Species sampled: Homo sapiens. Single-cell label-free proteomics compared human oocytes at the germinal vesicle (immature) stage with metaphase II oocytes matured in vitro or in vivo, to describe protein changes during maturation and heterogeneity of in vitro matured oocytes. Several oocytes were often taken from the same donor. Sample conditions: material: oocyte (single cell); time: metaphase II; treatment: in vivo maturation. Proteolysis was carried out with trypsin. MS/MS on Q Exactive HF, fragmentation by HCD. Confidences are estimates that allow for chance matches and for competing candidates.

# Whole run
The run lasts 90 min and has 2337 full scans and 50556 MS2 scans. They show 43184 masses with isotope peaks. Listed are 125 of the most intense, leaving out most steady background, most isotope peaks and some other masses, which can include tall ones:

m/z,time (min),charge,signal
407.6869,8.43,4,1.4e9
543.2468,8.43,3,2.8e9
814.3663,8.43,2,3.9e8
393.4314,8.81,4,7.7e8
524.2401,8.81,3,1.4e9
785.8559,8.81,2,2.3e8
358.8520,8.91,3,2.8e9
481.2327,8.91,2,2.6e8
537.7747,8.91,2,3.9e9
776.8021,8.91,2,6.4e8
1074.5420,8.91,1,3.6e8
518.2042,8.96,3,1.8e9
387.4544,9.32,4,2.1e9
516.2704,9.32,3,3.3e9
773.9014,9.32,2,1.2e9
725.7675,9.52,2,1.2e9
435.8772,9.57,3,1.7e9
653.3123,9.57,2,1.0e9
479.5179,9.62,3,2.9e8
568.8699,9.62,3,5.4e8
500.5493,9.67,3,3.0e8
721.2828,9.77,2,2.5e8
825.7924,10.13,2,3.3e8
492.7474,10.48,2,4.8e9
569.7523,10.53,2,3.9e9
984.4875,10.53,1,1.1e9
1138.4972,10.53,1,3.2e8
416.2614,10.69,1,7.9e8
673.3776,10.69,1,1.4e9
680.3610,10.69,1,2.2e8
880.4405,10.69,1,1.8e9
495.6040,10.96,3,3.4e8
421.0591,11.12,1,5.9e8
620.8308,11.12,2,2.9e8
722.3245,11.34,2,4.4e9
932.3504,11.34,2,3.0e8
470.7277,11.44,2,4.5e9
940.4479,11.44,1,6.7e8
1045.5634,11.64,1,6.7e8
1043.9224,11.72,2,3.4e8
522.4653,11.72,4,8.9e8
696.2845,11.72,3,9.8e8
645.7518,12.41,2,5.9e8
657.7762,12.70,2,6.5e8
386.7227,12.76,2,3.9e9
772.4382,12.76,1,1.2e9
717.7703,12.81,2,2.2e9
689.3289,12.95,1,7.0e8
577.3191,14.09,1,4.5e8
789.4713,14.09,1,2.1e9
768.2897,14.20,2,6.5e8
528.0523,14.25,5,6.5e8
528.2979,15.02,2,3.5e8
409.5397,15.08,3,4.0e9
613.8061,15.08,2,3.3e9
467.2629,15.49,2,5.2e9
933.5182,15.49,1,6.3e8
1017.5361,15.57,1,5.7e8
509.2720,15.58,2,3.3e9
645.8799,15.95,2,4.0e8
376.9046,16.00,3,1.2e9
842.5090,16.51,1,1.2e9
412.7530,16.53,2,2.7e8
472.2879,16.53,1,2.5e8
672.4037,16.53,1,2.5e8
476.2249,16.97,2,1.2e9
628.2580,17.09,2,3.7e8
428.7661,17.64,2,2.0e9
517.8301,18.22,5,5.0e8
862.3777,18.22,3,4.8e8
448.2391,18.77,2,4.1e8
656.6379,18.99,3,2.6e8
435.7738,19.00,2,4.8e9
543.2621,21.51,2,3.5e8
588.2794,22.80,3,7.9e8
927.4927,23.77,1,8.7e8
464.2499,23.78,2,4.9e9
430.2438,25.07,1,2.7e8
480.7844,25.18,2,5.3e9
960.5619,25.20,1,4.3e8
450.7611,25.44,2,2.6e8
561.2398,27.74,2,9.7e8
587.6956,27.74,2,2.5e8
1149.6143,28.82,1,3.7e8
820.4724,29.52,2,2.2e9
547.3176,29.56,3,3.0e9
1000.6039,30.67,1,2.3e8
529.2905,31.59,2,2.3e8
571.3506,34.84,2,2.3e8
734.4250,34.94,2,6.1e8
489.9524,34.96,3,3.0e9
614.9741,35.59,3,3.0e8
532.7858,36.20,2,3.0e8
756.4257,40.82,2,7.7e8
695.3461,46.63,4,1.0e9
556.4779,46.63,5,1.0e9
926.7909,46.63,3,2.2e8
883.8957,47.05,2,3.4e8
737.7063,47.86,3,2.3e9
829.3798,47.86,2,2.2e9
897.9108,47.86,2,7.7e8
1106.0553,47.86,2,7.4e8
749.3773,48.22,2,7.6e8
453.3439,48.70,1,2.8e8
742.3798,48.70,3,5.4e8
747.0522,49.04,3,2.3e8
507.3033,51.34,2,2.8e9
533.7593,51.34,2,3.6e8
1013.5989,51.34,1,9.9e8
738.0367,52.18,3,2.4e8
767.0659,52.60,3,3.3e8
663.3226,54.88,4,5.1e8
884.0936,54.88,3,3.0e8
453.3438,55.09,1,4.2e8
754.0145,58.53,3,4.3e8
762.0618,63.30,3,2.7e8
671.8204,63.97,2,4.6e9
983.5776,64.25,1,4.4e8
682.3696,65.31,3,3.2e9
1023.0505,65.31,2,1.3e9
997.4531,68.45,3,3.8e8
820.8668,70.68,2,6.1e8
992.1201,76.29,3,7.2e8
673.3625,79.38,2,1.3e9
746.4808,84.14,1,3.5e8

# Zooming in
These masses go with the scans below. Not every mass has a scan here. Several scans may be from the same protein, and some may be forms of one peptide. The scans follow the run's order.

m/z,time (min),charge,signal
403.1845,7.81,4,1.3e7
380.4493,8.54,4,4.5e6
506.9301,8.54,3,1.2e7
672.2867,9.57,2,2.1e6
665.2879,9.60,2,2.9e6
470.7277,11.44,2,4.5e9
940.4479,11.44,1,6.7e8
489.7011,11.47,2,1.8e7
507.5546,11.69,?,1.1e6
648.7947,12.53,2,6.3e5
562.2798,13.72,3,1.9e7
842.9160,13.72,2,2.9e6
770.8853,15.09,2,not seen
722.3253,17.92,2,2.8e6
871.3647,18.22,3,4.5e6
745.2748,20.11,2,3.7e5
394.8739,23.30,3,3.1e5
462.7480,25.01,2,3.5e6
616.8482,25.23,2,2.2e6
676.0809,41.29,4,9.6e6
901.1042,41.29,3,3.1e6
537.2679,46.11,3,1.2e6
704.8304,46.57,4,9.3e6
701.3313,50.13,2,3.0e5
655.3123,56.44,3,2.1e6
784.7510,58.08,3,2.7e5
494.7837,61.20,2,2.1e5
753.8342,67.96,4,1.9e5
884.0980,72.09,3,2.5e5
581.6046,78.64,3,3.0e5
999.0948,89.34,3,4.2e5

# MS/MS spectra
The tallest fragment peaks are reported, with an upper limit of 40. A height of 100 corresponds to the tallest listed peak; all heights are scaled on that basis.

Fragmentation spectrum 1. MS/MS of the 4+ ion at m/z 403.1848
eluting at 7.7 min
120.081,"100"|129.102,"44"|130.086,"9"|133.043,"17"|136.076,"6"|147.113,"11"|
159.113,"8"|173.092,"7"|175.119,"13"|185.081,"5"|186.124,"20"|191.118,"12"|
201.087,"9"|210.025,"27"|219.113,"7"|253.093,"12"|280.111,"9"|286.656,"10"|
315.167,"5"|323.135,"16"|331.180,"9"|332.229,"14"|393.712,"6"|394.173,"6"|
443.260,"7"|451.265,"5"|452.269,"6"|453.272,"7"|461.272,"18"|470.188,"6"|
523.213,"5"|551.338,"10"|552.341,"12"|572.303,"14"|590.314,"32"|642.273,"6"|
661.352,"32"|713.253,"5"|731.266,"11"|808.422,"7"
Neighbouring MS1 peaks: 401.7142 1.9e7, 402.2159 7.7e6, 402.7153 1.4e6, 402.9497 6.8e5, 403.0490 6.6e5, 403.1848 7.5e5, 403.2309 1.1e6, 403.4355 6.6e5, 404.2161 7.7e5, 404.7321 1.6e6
Best match: AD[-18.0106]DKETC[+57.0215]FAEEGKK
ID confidence: 35%
Not ruled out: ADD[-18.0106]KETC[+57.0215]FAEEGKK, 35%; ADDKE[-18.0106]TC[+57.0215]FAEEGKK, 15%; ADDKET[-18.0106]C[+57.0215]FAEEGKK, 5%
Localization is not certain.
From: Albumin (ALB, P02768)
Interpreted peaks (top candidate): [(120.081, "immonium F"), (129.102, "y1-H2O"), (661.352, "y6"), (590.314, "y5"), (186.124, "internal GK"), (461.272, "y4"), (133.043, "immonium C(cam)"), (332.229, "y3"), (572.303, "y5-H2O"), (191.118, "internal FA-CO"), (147.113, "y1"), (286.656, "y5-H2O^2"), (331.180, "y6^2"), (201.087, "internal AE"), (130.086, "y1-NH3"), (173.092, "internal AE-CO"), (808.422, "y7"), (443.260, "y4-H2O"), (219.113, "internal FA"), (394.173, "b4-H2O"), (470.188, "internal D[-18.0106]DKE"), (642.273, "b6"), (315.167, "internal EGK"), (523.213, "b5-H2O")]

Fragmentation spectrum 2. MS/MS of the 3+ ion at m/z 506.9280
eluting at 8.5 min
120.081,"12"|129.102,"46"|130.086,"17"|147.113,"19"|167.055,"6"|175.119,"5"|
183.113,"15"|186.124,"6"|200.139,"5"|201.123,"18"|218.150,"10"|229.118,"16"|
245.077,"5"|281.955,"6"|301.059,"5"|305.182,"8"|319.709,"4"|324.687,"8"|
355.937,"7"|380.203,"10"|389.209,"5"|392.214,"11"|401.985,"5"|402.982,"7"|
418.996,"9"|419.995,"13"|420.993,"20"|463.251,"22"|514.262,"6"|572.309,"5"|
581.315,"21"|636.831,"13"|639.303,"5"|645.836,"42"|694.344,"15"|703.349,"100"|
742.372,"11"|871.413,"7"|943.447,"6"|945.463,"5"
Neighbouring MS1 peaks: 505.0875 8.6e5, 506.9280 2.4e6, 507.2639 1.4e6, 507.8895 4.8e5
Best match: LDELRDEGKASSAK
ID confidence: 90%
Not ruled out: none
From: Albumin (ALB, P02768)
Interpreted peaks: [(703.349, "y13^2"), (129.102, "y1-H2O"), (645.836, "y12^2"), (463.251, "y5"), (581.315, "y11^2"), (147.113, "y1"), (201.123, "a2"), (130.086, "y1-NH3"), (229.118, "b2"), (694.344, "y13-H2O^2"), (636.831, "y12-H2O^2"), (742.372, "b6"), (392.214, "y4"), (380.203, "y8-H2O^2"), (218.150, "y2"), (305.182, "y3"), (324.687, "y7^2"), (871.413, "b7"), (514.262, "internal DELR"), (186.124, "internal GK"), (200.139, "y2-H2O"), (572.309, "y11-H2O^2"), (245.077, "internal DE"), (389.209, "y8^2")]

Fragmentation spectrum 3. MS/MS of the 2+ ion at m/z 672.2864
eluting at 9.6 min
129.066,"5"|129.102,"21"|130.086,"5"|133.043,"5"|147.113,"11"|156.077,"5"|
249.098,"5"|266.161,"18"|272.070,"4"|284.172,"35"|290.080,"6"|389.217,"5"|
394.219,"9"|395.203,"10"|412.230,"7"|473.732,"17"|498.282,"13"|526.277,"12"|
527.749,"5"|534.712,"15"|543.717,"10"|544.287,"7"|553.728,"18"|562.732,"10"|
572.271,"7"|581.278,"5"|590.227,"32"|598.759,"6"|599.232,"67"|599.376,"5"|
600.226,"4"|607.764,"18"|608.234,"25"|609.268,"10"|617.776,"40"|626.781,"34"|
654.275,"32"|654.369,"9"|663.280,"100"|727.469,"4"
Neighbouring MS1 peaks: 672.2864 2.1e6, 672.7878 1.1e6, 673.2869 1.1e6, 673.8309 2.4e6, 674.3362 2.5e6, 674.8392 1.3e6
Best match: EC[+57.0215]C[+57.0215]EKPLLEK plus a calcium ion in place of two protons (+37.947 Da), site not determined
ID confidence: 90%
Not ruled out: none
From: Albumin (ALB, P02768)
Interpreted peaks: [(663.280, "p-H2O^2"), (599.232, "b9^2"), (590.227, "b9-H2O^2"), (129.102, "y1-H2O"), (607.764, "y9^2"), (534.712, "b8^2"), (147.113, "y1"), (290.080, "b2"), (598.759, "y9-H2O^2"), (130.086, "y1-NH3"), (527.749, "y8^2"), (599.376, "y5"), (133.043, "immonium C(cam)"), (272.070, "b2-H2O"), (727.469, "y6")]

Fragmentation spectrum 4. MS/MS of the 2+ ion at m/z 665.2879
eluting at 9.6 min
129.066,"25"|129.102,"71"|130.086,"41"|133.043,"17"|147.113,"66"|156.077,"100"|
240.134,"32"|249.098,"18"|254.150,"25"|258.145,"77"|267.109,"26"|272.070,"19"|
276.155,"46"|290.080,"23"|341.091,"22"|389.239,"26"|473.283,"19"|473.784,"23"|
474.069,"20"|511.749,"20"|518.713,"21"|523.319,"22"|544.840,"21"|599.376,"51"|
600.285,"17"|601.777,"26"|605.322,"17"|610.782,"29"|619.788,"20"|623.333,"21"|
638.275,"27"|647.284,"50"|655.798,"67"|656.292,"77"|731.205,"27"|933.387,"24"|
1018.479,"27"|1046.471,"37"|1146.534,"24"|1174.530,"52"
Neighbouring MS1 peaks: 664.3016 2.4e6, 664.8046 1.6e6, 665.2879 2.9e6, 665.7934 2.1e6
Relative to scan 3, this peptide measures about 14.00 Da lighter. Shared peaks include scan 3's b2, y1 and y5.
Best match: EC[+57.0215]C[+57.0215]EKPLLEK with an aluminium ion in place of three protons (+23.958 Da); the site is not settled
ID confidence: 90%
Not ruled out: none
From: Albumin (ALB, P02768)
Interpreted peaks: [(258.145, "y2-H2O"), (656.292, "p-H2O^2"), (129.102, "y1-H2O"), (147.113, "y1"), (599.376, "y5"), (276.155, "y2"), (130.086, "y1-NH3"), (731.205, "b5"), (389.239, "y3"), (290.080, "b2"), (518.713, "b8-H2O^2"), (511.749, "y8-H2O^2"), (474.069, "internal C[+57.0215]C[+57.0215]E[+23.9581]"), (272.070, "b2-H2O"), (133.043, "immonium C(cam)")]

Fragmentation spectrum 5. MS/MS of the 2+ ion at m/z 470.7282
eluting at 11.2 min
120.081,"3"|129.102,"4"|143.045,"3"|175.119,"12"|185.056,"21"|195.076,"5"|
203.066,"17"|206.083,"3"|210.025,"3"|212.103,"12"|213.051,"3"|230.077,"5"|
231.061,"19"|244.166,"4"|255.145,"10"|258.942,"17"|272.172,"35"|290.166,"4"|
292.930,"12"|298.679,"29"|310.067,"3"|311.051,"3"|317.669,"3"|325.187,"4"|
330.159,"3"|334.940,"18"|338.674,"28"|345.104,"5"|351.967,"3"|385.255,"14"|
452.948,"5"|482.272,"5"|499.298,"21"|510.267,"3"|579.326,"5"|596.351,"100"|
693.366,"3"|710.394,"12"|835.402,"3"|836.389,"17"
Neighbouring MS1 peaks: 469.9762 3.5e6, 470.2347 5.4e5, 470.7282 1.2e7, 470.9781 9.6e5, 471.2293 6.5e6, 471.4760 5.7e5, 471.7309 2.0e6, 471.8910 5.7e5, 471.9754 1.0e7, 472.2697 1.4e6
Best match: DDNPNLPR
ID confidence: 99%
Not ruled out: none
From: Albumin (ALB, P02768)
Interpreted peaks: [(596.351, "y5"), (272.172, "y2"), (298.679, "y5^2"), (499.298, "y4"), (231.061, "b2"), (203.066, "a2"), (385.255, "y3"), (710.394, "y6"), (175.119, "y1"), (212.103, "internal NP"), (255.145, "y2-NH3"), (482.272, "y4-NH3"), (230.077, "internal DN"), (579.326, "y5-NH3"), (345.104, "b3"), (325.187, "internal PNL"), (290.166, "y5-NH3^2"), (213.051, "b2-H2O"), (693.366, "y6-NH3")]

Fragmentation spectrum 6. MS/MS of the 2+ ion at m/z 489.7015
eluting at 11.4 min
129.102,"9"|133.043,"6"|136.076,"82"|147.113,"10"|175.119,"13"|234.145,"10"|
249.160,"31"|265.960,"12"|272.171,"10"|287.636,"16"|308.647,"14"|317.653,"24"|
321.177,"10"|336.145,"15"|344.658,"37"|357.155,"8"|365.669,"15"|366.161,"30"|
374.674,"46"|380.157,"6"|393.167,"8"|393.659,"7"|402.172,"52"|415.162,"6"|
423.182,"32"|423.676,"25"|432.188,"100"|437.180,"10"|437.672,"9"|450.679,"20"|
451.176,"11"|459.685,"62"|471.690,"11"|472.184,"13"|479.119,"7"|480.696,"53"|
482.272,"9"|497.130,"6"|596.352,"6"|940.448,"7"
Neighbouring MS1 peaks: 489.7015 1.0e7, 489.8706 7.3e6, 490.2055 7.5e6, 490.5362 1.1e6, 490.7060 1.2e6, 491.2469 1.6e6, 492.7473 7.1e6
Best match: no peptide assigned

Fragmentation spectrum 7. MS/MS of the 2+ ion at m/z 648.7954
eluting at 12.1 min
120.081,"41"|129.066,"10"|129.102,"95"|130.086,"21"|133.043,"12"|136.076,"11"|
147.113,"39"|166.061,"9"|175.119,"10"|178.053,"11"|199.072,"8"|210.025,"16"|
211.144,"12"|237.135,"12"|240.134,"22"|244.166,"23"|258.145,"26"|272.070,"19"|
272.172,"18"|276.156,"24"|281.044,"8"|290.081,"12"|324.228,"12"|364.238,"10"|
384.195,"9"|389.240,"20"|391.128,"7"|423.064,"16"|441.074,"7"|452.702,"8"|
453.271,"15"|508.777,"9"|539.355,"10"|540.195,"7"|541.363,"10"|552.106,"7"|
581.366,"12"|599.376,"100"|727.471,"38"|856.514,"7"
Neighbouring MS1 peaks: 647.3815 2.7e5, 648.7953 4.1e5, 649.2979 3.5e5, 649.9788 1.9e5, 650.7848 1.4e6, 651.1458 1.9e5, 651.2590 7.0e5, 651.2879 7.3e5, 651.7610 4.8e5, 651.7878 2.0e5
Relative to scan 4, the neutral mass is about 32.99 Da lighter. The peaks in common include that scan's b2, y1, y2, y3 and y5.
Best match: EC[+57.0215]C[+47.9847]EKPLLEK
ID confidence: 90%
Not ruled out: none
From: Albumin (ALB, P02768)
Interpreted peaks: [(599.376, "y5"), (129.102, "y1-H2O"), (147.113, "y1"), (727.471, "y6"), (258.145, "y2-H2O"), (276.156, "y2"), (130.086, "y1-NH3"), (389.240, "y3"), (272.070, "b2-H2O"), (423.064, "b3-H2O"), (453.271, "internal PLLE"), (133.043, "immonium C(cam)"), (581.366, "y5-H2O"), (324.228, "internal PLL"), (211.144, "internal PL"), (290.081, "b2"), (364.238, "y6^2"), (281.044, "internal C[+47.9847]E"), (856.514, "y7"), (552.106, "b4-H2O"), (441.074, "b3")]

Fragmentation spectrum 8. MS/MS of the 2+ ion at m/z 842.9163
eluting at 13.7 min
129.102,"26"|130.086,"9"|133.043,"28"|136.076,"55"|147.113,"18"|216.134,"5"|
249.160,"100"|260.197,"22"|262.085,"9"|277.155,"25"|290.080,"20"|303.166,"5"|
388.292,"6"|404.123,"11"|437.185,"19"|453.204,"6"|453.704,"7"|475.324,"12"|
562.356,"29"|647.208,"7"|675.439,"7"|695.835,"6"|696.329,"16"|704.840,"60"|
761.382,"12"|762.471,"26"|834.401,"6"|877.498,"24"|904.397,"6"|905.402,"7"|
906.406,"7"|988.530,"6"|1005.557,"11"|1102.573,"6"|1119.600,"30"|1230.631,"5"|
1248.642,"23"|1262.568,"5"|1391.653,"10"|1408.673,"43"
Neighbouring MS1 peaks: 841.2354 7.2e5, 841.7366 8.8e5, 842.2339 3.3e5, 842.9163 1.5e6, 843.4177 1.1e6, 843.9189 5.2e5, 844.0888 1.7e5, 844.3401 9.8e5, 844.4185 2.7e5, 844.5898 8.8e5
Best match: YIC[+57.0215]ENQDSISSKLK
ID confidence: 99%
Not ruled out: none
From: Albumin (ALB, P02768)
Interpreted peaks: [(249.160, "a2"), (704.840, "y12^2"), (136.076, "immonium Y"), (1408.673, "y12"), (1119.600, "y10"), (562.356, "y5"), (133.043, "immonium C(cam)"), (762.471, "y7"), (129.102, "y1-H2O"), (277.155, "b2"), (877.498, "y8"), (1248.642, "y11"), (260.197, "y2"), (290.080, "internal C[+57.0215]E"), (437.185, "b3"), (147.113, "y1"), (696.329, "y12-NH3^2"), (475.324, "y4"), (761.382, "y13^2"), (404.123, "internal C[+57.0215]EN"), (1005.557, "y9"), (1391.653, "y12-NH3"), (262.085, "internal C[+57.0215]E-CO"), (130.086, "y1-NH3"), (675.439, "y6"), (988.530, "y9-NH3"), (1102.573, "y10-NH3"), (834.401, "p-NH3^2"), (388.292, "y3"), (695.835, "y12-H2O^2"), (1230.631, "y11-H2O"), (303.166, "internal SSK"), (216.134, "internal SK")]

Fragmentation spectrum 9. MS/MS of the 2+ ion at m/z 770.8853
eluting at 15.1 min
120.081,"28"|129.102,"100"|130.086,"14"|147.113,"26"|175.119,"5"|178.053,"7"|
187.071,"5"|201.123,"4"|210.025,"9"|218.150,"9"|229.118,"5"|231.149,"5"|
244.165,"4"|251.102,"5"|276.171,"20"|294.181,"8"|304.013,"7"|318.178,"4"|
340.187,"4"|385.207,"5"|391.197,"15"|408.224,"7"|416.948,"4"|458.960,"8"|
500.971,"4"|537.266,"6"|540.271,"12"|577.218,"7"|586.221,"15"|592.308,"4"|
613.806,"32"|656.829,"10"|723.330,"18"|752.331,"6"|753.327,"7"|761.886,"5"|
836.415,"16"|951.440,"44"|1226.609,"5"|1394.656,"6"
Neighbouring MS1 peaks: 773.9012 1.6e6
Best match: LDELRDEGKASSAK, carrying a sodium ion in place of a proton (+21.982 Da) at an undetermined site
ID confidence: 40%
Not ruled out: none
From: Albumin (ALB, P02768), if the peptide is right
Interpreted peaks: [(129.102, "y1-H2O"), (147.113, "y1"), (130.086, "y1-NH3"), (656.829, "y12^2"), (218.150, "y2"), (1394.656, "b13"), (229.118, "b2"), (201.123, "a2")]

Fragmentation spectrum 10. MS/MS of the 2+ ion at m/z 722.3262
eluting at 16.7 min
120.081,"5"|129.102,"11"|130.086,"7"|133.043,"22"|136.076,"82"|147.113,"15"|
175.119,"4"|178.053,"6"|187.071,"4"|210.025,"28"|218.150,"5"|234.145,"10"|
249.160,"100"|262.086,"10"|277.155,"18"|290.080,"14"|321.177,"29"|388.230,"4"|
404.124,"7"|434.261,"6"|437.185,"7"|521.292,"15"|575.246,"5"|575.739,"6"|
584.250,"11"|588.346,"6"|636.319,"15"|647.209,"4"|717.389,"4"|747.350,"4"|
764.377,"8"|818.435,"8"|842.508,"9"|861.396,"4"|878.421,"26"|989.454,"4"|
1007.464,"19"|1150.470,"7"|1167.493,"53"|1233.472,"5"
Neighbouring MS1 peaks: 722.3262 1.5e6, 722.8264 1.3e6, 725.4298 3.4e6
Against scan 8, the neutral mass is about 241.18 Da lighter. The peaks in common include scan 8's b2, b3 and y1. Moved by the same mass: scan 8's y4 to 234.145 (y2 here), y5 to 321.177 (y3 here), y6 to 434.261 (y4 here), y7 to 521.292 (y5 here), y8 to 636.319 (y6 here).
Best match: YIC[+57.0215]ENQDSISSK
ID confidence: 99%
Not ruled out: none
From: Albumin (ALB, P02768)
Interpreted peaks: [(249.160, "a2"), (136.076, "immonium Y"), (1167.493, "y10"), (321.177, "y3"), (878.421, "y8"), (133.043, "immonium C(cam)"), (1007.464, "y9"), (277.155, "b2"), (147.113, "y1"), (521.292, "y5"), (636.319, "y6"), (290.080, "internal C[+57.0215]E"), (129.102, "y1-H2O"), (584.250, "y10^2"), (262.086, "internal C[+57.0215]E-CO"), (234.145, "y2"), (764.377, "y7"), (437.185, "b3"), (1150.470, "y10-NH3"), (404.124, "internal C[+57.0215]EN"), (130.086, "y1-NH3"), (434.261, "y4"), (575.739, "y10-NH3^2"), (575.246, "y10-H2O^2"), (989.454, "y9-H2O"), (861.396, "y8-NH3"), (747.350, "y7-NH3")]

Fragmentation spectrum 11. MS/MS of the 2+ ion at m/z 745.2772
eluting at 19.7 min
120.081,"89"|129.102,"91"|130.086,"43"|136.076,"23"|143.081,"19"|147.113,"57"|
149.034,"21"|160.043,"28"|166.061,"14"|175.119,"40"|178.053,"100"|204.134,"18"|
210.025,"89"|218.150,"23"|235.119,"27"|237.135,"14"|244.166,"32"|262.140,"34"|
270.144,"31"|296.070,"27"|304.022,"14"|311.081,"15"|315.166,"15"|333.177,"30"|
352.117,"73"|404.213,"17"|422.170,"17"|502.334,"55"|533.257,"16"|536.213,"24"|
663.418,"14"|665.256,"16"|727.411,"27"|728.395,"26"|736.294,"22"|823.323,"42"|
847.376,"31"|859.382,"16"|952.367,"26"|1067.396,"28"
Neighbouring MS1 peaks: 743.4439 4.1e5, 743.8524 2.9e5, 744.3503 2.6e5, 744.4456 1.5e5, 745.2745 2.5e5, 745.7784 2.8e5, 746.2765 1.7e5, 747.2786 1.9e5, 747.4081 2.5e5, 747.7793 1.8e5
Best match: TC[+47.9847]VADESAENC[+57.0215]DK
ID confidence: 85%
Not ruled out: none
From: Albumin (ALB, P02768)
Interpreted peaks: [(129.102, "y1-H2O"), (352.117, "b3"), (147.113, "y1"), (130.086, "y1-NH3"), (823.323, "y7"), (262.140, "y2"), (1067.396, "y9"), (952.367, "y8"), (536.213, "y4"), (736.294, "y6"), (422.170, "y3"), (665.256, "y5")]

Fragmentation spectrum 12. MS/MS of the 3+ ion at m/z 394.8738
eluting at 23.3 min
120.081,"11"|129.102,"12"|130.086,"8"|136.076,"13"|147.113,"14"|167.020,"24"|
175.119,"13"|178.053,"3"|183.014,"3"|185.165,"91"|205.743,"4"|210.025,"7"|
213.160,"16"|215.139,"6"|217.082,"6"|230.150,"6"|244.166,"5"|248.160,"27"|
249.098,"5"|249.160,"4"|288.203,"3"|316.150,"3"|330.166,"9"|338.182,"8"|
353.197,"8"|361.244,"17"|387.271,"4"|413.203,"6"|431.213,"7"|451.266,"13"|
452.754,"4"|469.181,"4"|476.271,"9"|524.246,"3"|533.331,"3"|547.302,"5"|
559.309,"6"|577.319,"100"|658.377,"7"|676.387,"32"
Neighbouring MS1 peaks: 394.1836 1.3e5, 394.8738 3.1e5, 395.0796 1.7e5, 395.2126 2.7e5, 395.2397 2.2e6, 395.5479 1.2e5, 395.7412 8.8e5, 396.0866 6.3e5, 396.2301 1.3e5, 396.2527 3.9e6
Best match: LTKDESPYTK isolated at M+1
ID confidence: 55%
Not ruled out: QHYGFVLYR, 10%
More than one peptide fits the precursor and some of the fragments.
From: Glutamate receptor-interacting protein 1 (GRIP1, Q9Y3R0), if the peptide is right
Interpreted peaks (top candidate): [(248.160, "y2"), (147.113, "y1"), (136.076, "immonium Y"), (129.102, "y1-H2O"), (130.086, "y1-NH3"), (215.139, "b2"), (230.150, "y2-H2O")]

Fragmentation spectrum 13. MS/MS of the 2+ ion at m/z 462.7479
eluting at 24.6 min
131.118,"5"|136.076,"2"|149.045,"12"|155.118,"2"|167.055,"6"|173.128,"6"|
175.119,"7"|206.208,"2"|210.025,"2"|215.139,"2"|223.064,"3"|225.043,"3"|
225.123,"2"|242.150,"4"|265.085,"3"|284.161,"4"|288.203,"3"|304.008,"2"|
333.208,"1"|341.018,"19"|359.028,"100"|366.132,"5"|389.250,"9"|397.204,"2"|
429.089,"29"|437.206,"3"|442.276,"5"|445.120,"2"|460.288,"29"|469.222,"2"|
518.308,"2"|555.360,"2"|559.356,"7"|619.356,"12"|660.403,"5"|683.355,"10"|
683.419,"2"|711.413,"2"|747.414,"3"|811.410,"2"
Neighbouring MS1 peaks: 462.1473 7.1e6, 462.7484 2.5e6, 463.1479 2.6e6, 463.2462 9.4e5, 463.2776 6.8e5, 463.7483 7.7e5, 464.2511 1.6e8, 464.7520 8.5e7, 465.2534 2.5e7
Best match: LC[+47.9847]TVATLR
ID confidence: 90%
Not ruled out: none
From: Albumin (ALB, P02768)
Interpreted peaks: [(460.288, "y4"), (389.250, "y3"), (175.119, "y1"), (559.356, "y5"), (366.132, "b3"), (442.276, "y4-H2O"), (660.403, "y6"), (288.203, "y2"), (265.085, "b2")]

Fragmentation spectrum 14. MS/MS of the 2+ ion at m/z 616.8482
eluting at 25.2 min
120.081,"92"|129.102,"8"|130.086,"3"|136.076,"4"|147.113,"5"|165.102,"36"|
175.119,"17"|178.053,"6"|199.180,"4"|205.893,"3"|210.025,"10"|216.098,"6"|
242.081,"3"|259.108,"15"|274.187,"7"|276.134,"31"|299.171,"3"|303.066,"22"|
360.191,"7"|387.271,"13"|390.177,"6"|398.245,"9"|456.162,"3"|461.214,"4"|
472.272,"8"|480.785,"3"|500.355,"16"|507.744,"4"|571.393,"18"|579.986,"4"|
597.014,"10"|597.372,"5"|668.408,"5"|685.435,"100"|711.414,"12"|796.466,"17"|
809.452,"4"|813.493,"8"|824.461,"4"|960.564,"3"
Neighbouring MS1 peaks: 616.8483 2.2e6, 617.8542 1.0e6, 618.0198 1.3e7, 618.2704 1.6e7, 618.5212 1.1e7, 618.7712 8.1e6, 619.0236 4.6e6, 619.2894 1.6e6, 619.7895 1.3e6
Best match: unidentified

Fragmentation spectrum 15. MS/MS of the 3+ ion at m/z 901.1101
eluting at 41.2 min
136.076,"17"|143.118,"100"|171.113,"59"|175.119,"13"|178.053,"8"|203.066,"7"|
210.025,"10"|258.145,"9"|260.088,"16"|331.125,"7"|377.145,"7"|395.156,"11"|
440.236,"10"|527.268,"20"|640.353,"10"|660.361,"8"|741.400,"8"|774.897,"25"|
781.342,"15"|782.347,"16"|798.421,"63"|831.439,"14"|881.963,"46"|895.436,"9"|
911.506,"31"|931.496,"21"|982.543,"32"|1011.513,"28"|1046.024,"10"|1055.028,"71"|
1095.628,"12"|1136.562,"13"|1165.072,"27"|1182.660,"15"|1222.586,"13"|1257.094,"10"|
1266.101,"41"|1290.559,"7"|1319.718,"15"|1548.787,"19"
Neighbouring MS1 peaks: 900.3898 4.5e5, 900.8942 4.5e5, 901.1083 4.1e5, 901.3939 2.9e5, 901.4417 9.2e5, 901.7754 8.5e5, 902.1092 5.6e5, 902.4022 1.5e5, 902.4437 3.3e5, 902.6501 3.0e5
Best match: AVSDGYSC[+57.0215]VTLGGDHSLAIGTISGHAR
ID confidence: 99%
Not ruled out: none
From: Arginase-2, mitochondrial (ARG2, P78540)
Interpreted peaks: [(143.118, "a2"), (1055.028, "y21^2"), (798.421, "y8"), (171.113, "b2"), (881.963, "y18^2"), (1266.101, "y25^2"), (982.543, "y10"), (911.506, "y9"), (1011.513, "y20^2"), (1165.072, "y23^2"), (774.897, "y16^2"), (931.496, "y19^2"), (527.268, "y5"), (1548.787, "y16"), (136.076, "immonium Y"), (260.088, "internal SDG"), (1319.718, "y13"), (1182.660, "y12"), (831.439, "y17^2"), (1222.586, "y24^2"), (1136.562, "y22^2"), (175.119, "y1"), (1095.628, "y11"), (1046.024, "y21-H2O^2"), (640.353, "y6"), (1257.094, "y25-H2O^2"), (440.236, "y4"), (258.145, "b3"), (895.436, "p-NH3^3"), (741.400, "y7"), (660.361, "y13^2"), (203.066, "internal SD")]

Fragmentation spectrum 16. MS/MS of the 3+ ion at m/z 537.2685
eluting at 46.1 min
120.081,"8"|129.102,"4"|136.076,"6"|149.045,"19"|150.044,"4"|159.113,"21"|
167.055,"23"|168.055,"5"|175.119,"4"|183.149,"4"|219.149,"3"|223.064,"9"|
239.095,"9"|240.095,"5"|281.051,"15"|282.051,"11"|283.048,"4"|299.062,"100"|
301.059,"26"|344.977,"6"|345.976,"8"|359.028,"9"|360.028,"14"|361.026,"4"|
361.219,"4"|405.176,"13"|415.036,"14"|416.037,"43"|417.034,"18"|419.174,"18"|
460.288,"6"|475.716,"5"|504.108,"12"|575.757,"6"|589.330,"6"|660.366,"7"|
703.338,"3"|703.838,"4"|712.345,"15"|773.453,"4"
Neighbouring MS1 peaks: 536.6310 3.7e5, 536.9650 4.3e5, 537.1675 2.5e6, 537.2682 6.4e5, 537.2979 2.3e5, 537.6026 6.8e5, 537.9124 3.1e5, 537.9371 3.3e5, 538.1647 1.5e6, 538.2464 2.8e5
Best match: SVGLANQELAEVVSR with a calcium ion in place of two protons (+37.947 Da); the site is not settled
ID confidence: 40%
Not ruled out: none
From: Arginase-2, mitochondrial (ARG2, P78540), if the peptide is right
Interpreted peaks: [(159.113, "a2"), (712.345, "y13^2"), (660.366, "y6"), (460.288, "y4"), (589.330, "y5"), (175.119, "y1"), (703.838, "y13-NH3^2"), (361.219, "y3"), (773.453, "y7"), (703.338, "y13-H2O^2")]

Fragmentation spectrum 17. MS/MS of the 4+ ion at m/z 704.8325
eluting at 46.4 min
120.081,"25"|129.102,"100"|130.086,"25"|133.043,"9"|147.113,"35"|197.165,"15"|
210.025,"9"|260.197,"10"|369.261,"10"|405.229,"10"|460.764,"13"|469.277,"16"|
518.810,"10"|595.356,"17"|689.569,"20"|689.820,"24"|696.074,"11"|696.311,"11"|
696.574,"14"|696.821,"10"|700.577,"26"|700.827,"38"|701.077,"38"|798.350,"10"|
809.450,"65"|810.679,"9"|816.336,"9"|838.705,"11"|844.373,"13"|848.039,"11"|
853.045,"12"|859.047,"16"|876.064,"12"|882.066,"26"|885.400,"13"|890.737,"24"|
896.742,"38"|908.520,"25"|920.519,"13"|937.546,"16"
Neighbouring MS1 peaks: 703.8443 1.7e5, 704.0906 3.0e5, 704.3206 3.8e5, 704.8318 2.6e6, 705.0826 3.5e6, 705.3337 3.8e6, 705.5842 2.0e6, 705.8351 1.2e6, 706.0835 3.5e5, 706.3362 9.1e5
Best match: LVRPEVDVMC[+57.0215]TAFHDNEETFLKK with a calcium ion in place of two protons (+37.947 Da) (unlocalised)
ID confidence: 40%
Not ruled out: none
From: Albumin (ALB, P02768), if the peptide is right
Interpreted peaks: [(129.102, "y1-H2O"), (809.450, "b7"), (700.827, "p-NH3^4 isotope"), (701.077, "p-NH3^4 2nd isotope"), (147.113, "y1"), (700.577, "p-NH3^4"), (120.081, "immonium F"), (908.520, "b8"), (130.086, "y1-NH3"), (890.737, "b22^3"), (595.356, "b5"), (848.039, "b21^3"), (369.261, "b3"), (405.229, "b7^2"), (133.043, "immonium C(cam)")]

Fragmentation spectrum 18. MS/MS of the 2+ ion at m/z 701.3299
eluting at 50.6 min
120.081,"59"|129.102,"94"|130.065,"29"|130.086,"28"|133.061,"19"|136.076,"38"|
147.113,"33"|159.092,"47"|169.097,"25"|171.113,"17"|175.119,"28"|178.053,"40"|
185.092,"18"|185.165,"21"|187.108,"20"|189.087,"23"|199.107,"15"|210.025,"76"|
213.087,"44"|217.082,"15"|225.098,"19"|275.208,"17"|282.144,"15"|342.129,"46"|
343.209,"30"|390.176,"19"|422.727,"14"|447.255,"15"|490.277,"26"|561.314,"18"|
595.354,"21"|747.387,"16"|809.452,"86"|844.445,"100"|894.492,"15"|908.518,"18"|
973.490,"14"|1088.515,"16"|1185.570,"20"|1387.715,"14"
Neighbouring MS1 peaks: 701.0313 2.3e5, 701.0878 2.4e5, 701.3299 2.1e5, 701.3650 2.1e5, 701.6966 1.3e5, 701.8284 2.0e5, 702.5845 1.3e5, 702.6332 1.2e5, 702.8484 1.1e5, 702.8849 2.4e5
Best match: DTPDEPWAFPAR
ID confidence: 99%
Not ruled out: none
From: Staphylococcal nuclease domain-containing protein 1 (SND1, Q7KZF4)
Interpreted peaks: [(844.445, "y7"), (120.081, "immonium F"), (159.092, "immonium W"), (342.129, "internal PDE"), (343.209, "y3"), (175.119, "y1"), (490.277, "y4"), (189.087, "a2"), (1185.570, "y10"), (561.314, "y5"), (747.387, "y6"), (1088.515, "y9"), (217.082, "b2"), (973.490, "y8"), (422.727, "y7^2")]

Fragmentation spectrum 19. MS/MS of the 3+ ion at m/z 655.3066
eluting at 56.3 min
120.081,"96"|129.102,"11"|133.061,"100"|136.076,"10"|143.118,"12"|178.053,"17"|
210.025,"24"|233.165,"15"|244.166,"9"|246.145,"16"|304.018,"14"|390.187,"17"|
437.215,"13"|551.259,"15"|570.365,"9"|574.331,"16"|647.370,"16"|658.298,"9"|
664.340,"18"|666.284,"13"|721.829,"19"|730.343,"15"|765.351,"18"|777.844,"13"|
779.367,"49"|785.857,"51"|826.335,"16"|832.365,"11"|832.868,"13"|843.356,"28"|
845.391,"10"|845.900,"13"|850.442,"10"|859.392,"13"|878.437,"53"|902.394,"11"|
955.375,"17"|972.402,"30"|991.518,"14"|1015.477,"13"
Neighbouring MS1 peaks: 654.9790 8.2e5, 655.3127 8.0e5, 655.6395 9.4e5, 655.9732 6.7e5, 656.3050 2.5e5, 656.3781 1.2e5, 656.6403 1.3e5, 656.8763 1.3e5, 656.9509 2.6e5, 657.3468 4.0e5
Best match: HLQIEIEGLIDQM[+15.9949]IDK and an iron(III) ion in place of three protons (+52.911 Da), position not fixed by the fragments
ID confidence: 40%
Not ruled out: none
From: Protein diaphanous homolog 1 (DIAPH1, O60610), if the peptide is right
Interpreted peaks: [(878.437, "y7"), (721.829, "b12^2"), (765.351, "y6"), (955.375, "b8-H2O"), (991.518, "y8"), (129.102, "y1-H2O")]

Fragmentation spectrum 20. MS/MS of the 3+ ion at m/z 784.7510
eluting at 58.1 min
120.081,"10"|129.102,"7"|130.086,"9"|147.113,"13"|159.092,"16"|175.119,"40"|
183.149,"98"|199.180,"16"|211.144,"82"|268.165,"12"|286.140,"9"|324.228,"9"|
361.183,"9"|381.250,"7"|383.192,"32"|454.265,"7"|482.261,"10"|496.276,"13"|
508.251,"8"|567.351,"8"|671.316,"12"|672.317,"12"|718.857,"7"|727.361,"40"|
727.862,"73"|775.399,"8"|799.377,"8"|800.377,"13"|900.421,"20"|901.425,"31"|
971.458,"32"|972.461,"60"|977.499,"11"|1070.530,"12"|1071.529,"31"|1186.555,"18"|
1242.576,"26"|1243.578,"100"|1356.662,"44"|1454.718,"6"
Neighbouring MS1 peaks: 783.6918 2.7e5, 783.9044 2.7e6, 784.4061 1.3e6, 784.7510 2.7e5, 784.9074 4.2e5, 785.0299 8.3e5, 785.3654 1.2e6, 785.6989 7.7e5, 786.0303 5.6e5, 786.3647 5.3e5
Best match: not identified

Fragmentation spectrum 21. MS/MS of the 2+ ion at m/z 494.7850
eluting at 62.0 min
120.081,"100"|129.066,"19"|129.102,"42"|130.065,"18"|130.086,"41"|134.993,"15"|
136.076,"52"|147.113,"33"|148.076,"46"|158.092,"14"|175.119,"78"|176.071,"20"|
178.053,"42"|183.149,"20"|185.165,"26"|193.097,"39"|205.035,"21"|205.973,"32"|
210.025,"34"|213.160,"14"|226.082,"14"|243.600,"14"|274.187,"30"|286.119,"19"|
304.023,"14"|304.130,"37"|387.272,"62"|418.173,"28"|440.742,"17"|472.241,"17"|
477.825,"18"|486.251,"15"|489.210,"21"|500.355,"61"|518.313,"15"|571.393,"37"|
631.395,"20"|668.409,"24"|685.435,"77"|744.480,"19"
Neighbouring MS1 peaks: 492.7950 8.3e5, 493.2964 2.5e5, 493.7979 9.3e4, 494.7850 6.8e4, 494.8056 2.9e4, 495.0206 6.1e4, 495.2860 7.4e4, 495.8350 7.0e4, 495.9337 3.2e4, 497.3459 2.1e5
Best match: LSGC[+57.0215]AIIVR
ID confidence: 99%
Not ruled out: none
From: Staphylococcal nuclease domain-containing protein 1 (SND1, Q7KZF4)
Interpreted peaks: [(175.119, "y1"), (387.272, "y3"), (500.355, "y4"), (571.393, "y5"), (274.187, "y2"), (418.173, "b4"), (489.210, "b5"), (158.092, "y1-NH3")]

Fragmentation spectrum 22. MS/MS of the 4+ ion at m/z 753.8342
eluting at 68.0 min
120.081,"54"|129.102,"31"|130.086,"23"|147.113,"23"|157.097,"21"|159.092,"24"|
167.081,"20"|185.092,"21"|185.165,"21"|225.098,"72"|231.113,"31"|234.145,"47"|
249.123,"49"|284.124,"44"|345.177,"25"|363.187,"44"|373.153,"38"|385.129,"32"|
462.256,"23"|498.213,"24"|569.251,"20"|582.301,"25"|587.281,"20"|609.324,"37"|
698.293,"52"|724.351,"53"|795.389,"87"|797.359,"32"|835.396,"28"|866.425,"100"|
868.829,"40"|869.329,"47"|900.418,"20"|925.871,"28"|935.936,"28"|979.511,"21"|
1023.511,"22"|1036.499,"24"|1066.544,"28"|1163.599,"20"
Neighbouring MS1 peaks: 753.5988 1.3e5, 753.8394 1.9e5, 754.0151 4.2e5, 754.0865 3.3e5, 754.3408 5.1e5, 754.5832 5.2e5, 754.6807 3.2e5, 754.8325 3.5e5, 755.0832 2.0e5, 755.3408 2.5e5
Best match: SHC[+57.0215]IAEVENDEMPADLPSLAADFVESK plus a potassium ion in place of a proton (+37.956 Da), site not determined
ID confidence: 90%
Not ruled out: none
From: Albumin (ALB, P02768)
Interpreted peaks: [(866.425, "y8"), (795.389, "y7"), (225.098, "b2"), (120.081, "immonium F"), (724.351, "y6"), (698.293, "b6"), (234.145, "y2"), (363.187, "y3"), (284.124, "internal PAD"), (609.324, "y5"), (385.129, "b3"), (797.359, "b7"), (129.102, "y1-H2O"), (1066.544, "y10"), (582.301, "y11^2"), (345.177, "y3-H2O"), (498.213, "b4"), (130.086, "y1-NH3"), (147.113, "y1"), (462.256, "y4"), (157.097, "internal PS-CO"), (979.511, "y9"), (185.092, "internal PS"), (1163.599, "y11"), (569.251, "b5"), (167.081, "internal PS-H2O")]

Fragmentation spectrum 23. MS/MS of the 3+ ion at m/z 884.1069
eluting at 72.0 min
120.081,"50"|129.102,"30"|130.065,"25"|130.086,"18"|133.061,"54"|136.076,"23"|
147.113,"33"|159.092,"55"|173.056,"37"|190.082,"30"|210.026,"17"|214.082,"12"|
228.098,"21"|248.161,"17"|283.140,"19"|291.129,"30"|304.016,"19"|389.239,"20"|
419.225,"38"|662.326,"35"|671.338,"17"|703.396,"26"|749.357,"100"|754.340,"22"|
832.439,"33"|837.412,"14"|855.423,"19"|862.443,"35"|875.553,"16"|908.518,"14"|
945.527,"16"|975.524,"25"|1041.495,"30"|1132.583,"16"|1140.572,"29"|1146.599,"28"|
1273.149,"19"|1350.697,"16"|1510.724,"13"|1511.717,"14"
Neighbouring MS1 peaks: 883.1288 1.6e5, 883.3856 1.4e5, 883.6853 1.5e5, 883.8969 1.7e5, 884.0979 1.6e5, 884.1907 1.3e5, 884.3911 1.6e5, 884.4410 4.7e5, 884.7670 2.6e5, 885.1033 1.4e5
Best match: KAEGDLGPSWVC[+57.0215]GFSNLESQVLEK
ID confidence: 90%
Not ruled out: none
From: Tubulin-specific chaperone C (TBCC, Q15814)
Interpreted peaks: [(159.092, "immonium W"), (120.081, "immonium F"), (832.439, "y7"), (147.113, "y1"), (129.102, "y1-H2O"), (1041.495, "b10"), (1140.572, "b11"), (1146.599, "y10"), (703.396, "y6"), (389.239, "y3"), (855.423, "b9"), (130.086, "y1-NH3"), (671.338, "b7"), (945.527, "y8"), (1350.697, "y12"), (1511.717, "y13 isotope"), (837.412, "b9-H2O"), (1510.724, "y13")]

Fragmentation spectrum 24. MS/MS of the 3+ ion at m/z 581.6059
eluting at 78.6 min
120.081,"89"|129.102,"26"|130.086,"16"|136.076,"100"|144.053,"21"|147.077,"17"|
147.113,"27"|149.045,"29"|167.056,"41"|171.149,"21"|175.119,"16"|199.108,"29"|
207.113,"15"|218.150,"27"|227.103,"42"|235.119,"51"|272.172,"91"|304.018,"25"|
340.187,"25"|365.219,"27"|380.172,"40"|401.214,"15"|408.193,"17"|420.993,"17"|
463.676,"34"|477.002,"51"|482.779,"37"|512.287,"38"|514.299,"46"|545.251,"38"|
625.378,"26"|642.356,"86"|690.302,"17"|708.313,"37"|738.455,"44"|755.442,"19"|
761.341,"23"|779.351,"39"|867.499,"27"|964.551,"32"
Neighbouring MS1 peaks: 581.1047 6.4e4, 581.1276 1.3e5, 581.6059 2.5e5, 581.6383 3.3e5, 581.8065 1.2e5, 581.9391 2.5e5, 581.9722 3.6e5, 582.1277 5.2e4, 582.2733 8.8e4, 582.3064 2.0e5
Best match: SSFADISNLLQIEPR and an iron(III) ion in place of three protons (+52.911 Da), position not fixed by the fragments
ID confidence: 40%
Not ruled out: none
From: Mitochondrial import receptor subunit TOM34 (TOMM34, Q15785), if the peptide is right
Interpreted peaks: [(272.172, "y2"), (120.081, "immonium F"), (642.356, "y5"), (514.299, "y4"), (482.779, "y8-H2O^2"), (964.551, "y8-H2O"), (340.187, "internal IEP"), (755.442, "y6"), (147.077, "a2"), (175.119, "y1"), (401.214, "y3")]

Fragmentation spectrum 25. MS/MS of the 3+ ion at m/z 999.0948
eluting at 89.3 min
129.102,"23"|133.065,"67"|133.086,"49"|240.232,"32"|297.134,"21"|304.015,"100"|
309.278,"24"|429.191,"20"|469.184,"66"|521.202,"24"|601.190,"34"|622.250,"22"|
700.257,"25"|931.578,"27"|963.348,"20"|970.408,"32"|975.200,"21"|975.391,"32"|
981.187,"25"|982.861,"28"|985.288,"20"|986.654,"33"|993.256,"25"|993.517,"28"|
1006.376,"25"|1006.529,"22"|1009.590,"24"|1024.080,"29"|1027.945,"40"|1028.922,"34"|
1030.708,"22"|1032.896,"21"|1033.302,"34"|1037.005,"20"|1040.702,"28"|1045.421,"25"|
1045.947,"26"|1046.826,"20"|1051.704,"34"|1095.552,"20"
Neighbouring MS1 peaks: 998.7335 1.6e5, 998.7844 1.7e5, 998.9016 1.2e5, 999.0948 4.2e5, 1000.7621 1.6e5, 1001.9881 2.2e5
Best match: QPEPSAPTEGEEASGPKQKTC[+57.0215]QC[+57.0215]C[+57.0215]AVM[+15.9949] isolated at M+2
ID confidence: 35%
Not ruled out: Q[+0.9840]PEPSAPTEGEEASGPKQKTC[+57.0215]QC[+57.0215]C[+57.0215]AVM[+15.9949] isolated at M+1, 10%; QPEPSAPTEGEEASGPKQKTC[+57.0215]Q[+0.9840]C[+57.0215]C[+57.0215]AVM[+15.9949] isolated at M+1, 5%; QPEPSAPTEGEEASGPKQ[+0.9840]KTC[+57.0215]QC[+57.0215]C[+57.0215]AVM[+15.9949] isolated at M+1, 5%
Either deamidation, or the instrument picked a heavier isotope.
From: Paralemmin-3 (PALM3, A6NDB9), if the peptide is right
Interpreted peaks (top candidate): [(1028.922, "y18^2")]

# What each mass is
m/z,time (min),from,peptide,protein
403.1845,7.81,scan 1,AD[-18.0106]DKETC[+57.0215]FAEEGKK (site uncertain),ALB
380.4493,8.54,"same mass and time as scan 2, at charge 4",LDELRDEGKASSAK,ALB
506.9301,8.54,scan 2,LDELRDEGKASSAK,ALB
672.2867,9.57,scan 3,EC[+57.0215]C[+57.0215]EKPLLEK + a calcium ion in place of two protons (+37.947 Da) (site open),ALB
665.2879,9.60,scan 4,EC[+57.0215]C[+57.0215]EKPLLEK + an aluminium ion in place of three protons (+23.958 Da) (site open),ALB
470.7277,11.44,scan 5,DDNPNLPR,ALB
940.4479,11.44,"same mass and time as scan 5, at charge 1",DDNPNLPR,ALB
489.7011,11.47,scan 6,unknown,-
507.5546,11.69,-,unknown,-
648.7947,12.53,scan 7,EC[+57.0215]C[+47.9847]EKPLLEK,ALB
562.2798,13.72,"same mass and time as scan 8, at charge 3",YIC[+57.0215]ENQDSISSKLK,ALB
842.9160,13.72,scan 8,YIC[+57.0215]ENQDSISSKLK,ALB
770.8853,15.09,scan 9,"LDELRDEGKASSAK, carrying a sodium ion in place of a proton (+21.982 Da) at an undetermined site (only a guess)","ALB, if the peptide is right"
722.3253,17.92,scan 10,YIC[+57.0215]ENQDSISSK,ALB
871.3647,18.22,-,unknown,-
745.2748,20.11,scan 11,TC[+47.9847]VADESAENC[+57.0215]DK,ALB
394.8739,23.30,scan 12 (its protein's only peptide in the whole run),LTKDESPYTK isolated at M+1 (uncertain),"GRIP1, if the peptide is right (rests on one peptide)"
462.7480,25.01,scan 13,LC[+47.9847]TVATLR,ALB
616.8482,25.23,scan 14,unknown,-
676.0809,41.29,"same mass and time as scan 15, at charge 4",AVSDGYSC[+57.0215]VTLGGDHSLAIGTISGHAR,ARG2
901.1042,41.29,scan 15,AVSDGYSC[+57.0215]VTLGGDHSLAIGTISGHAR,ARG2
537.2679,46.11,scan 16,SVGLANQELAEVVSR + a calcium ion in place of two protons (+37.947 Da) (site open) (only a guess),"ARG2, if the peptide is right"
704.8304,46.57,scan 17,LVRPEVDVMC[+57.0215]TAFHDNEETFLKK with a calcium ion in place of two protons (+37.947 Da); the site is not settled (only a guess),"ALB, if the peptide is right"
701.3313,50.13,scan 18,DTPDEPWAFPAR,SND1
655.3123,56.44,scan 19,HLQIEIEGLIDQM[+15.9949]IDK + an iron(III) ion in place of three protons (+52.911 Da) (site open) (only a guess),"DIAPH1, if the peptide is right"
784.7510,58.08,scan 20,unknown,-
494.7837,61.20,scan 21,LSGC[+57.0215]AIIVR,SND1
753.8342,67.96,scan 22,"SHC[+57.0215]IAEVENDEMPADLPSLAADFVESK and a potassium ion in place of a proton (+37.956 Da), position not fixed by the fragments",ALB
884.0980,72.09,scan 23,KAEGDLGPSWVC[+57.0215]GFSNLESQVLEK,TBCC
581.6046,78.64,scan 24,"SSFADISNLLQIEPR and an iron(III) ion in place of three protons (+52.911 Da), position not fixed by the fragments (only a guess)","TOMM34, if the peptide is right"
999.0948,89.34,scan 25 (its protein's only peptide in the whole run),QPEPSAPTEGEEASGPKQKTC[+57.0215]QC[+57.0215]C[+57.0215]AVM[+15.9949] isolated at M+2 (only a guess),"PALM3, if the peptide is right (rests on one peptide)"

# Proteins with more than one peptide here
- Scans 1, 2, 3, 4, 5, 7, 8, 10, 11, 13 and 22: 9 peptides of Albumin (ALB, P02768). These scans cover residues 76-88, 98-105, 131-138, 206-219, 287-337 and 585-598 of its 609 residues. Scans 9 and 17 may belong here too.
- Scans 18 and 21: 2 peptides of Staphylococcal nuclease domain-containing protein 1 (SND1, Q7KZF4). These scans cover residues 28-36 and 72-83 of its 910 residues.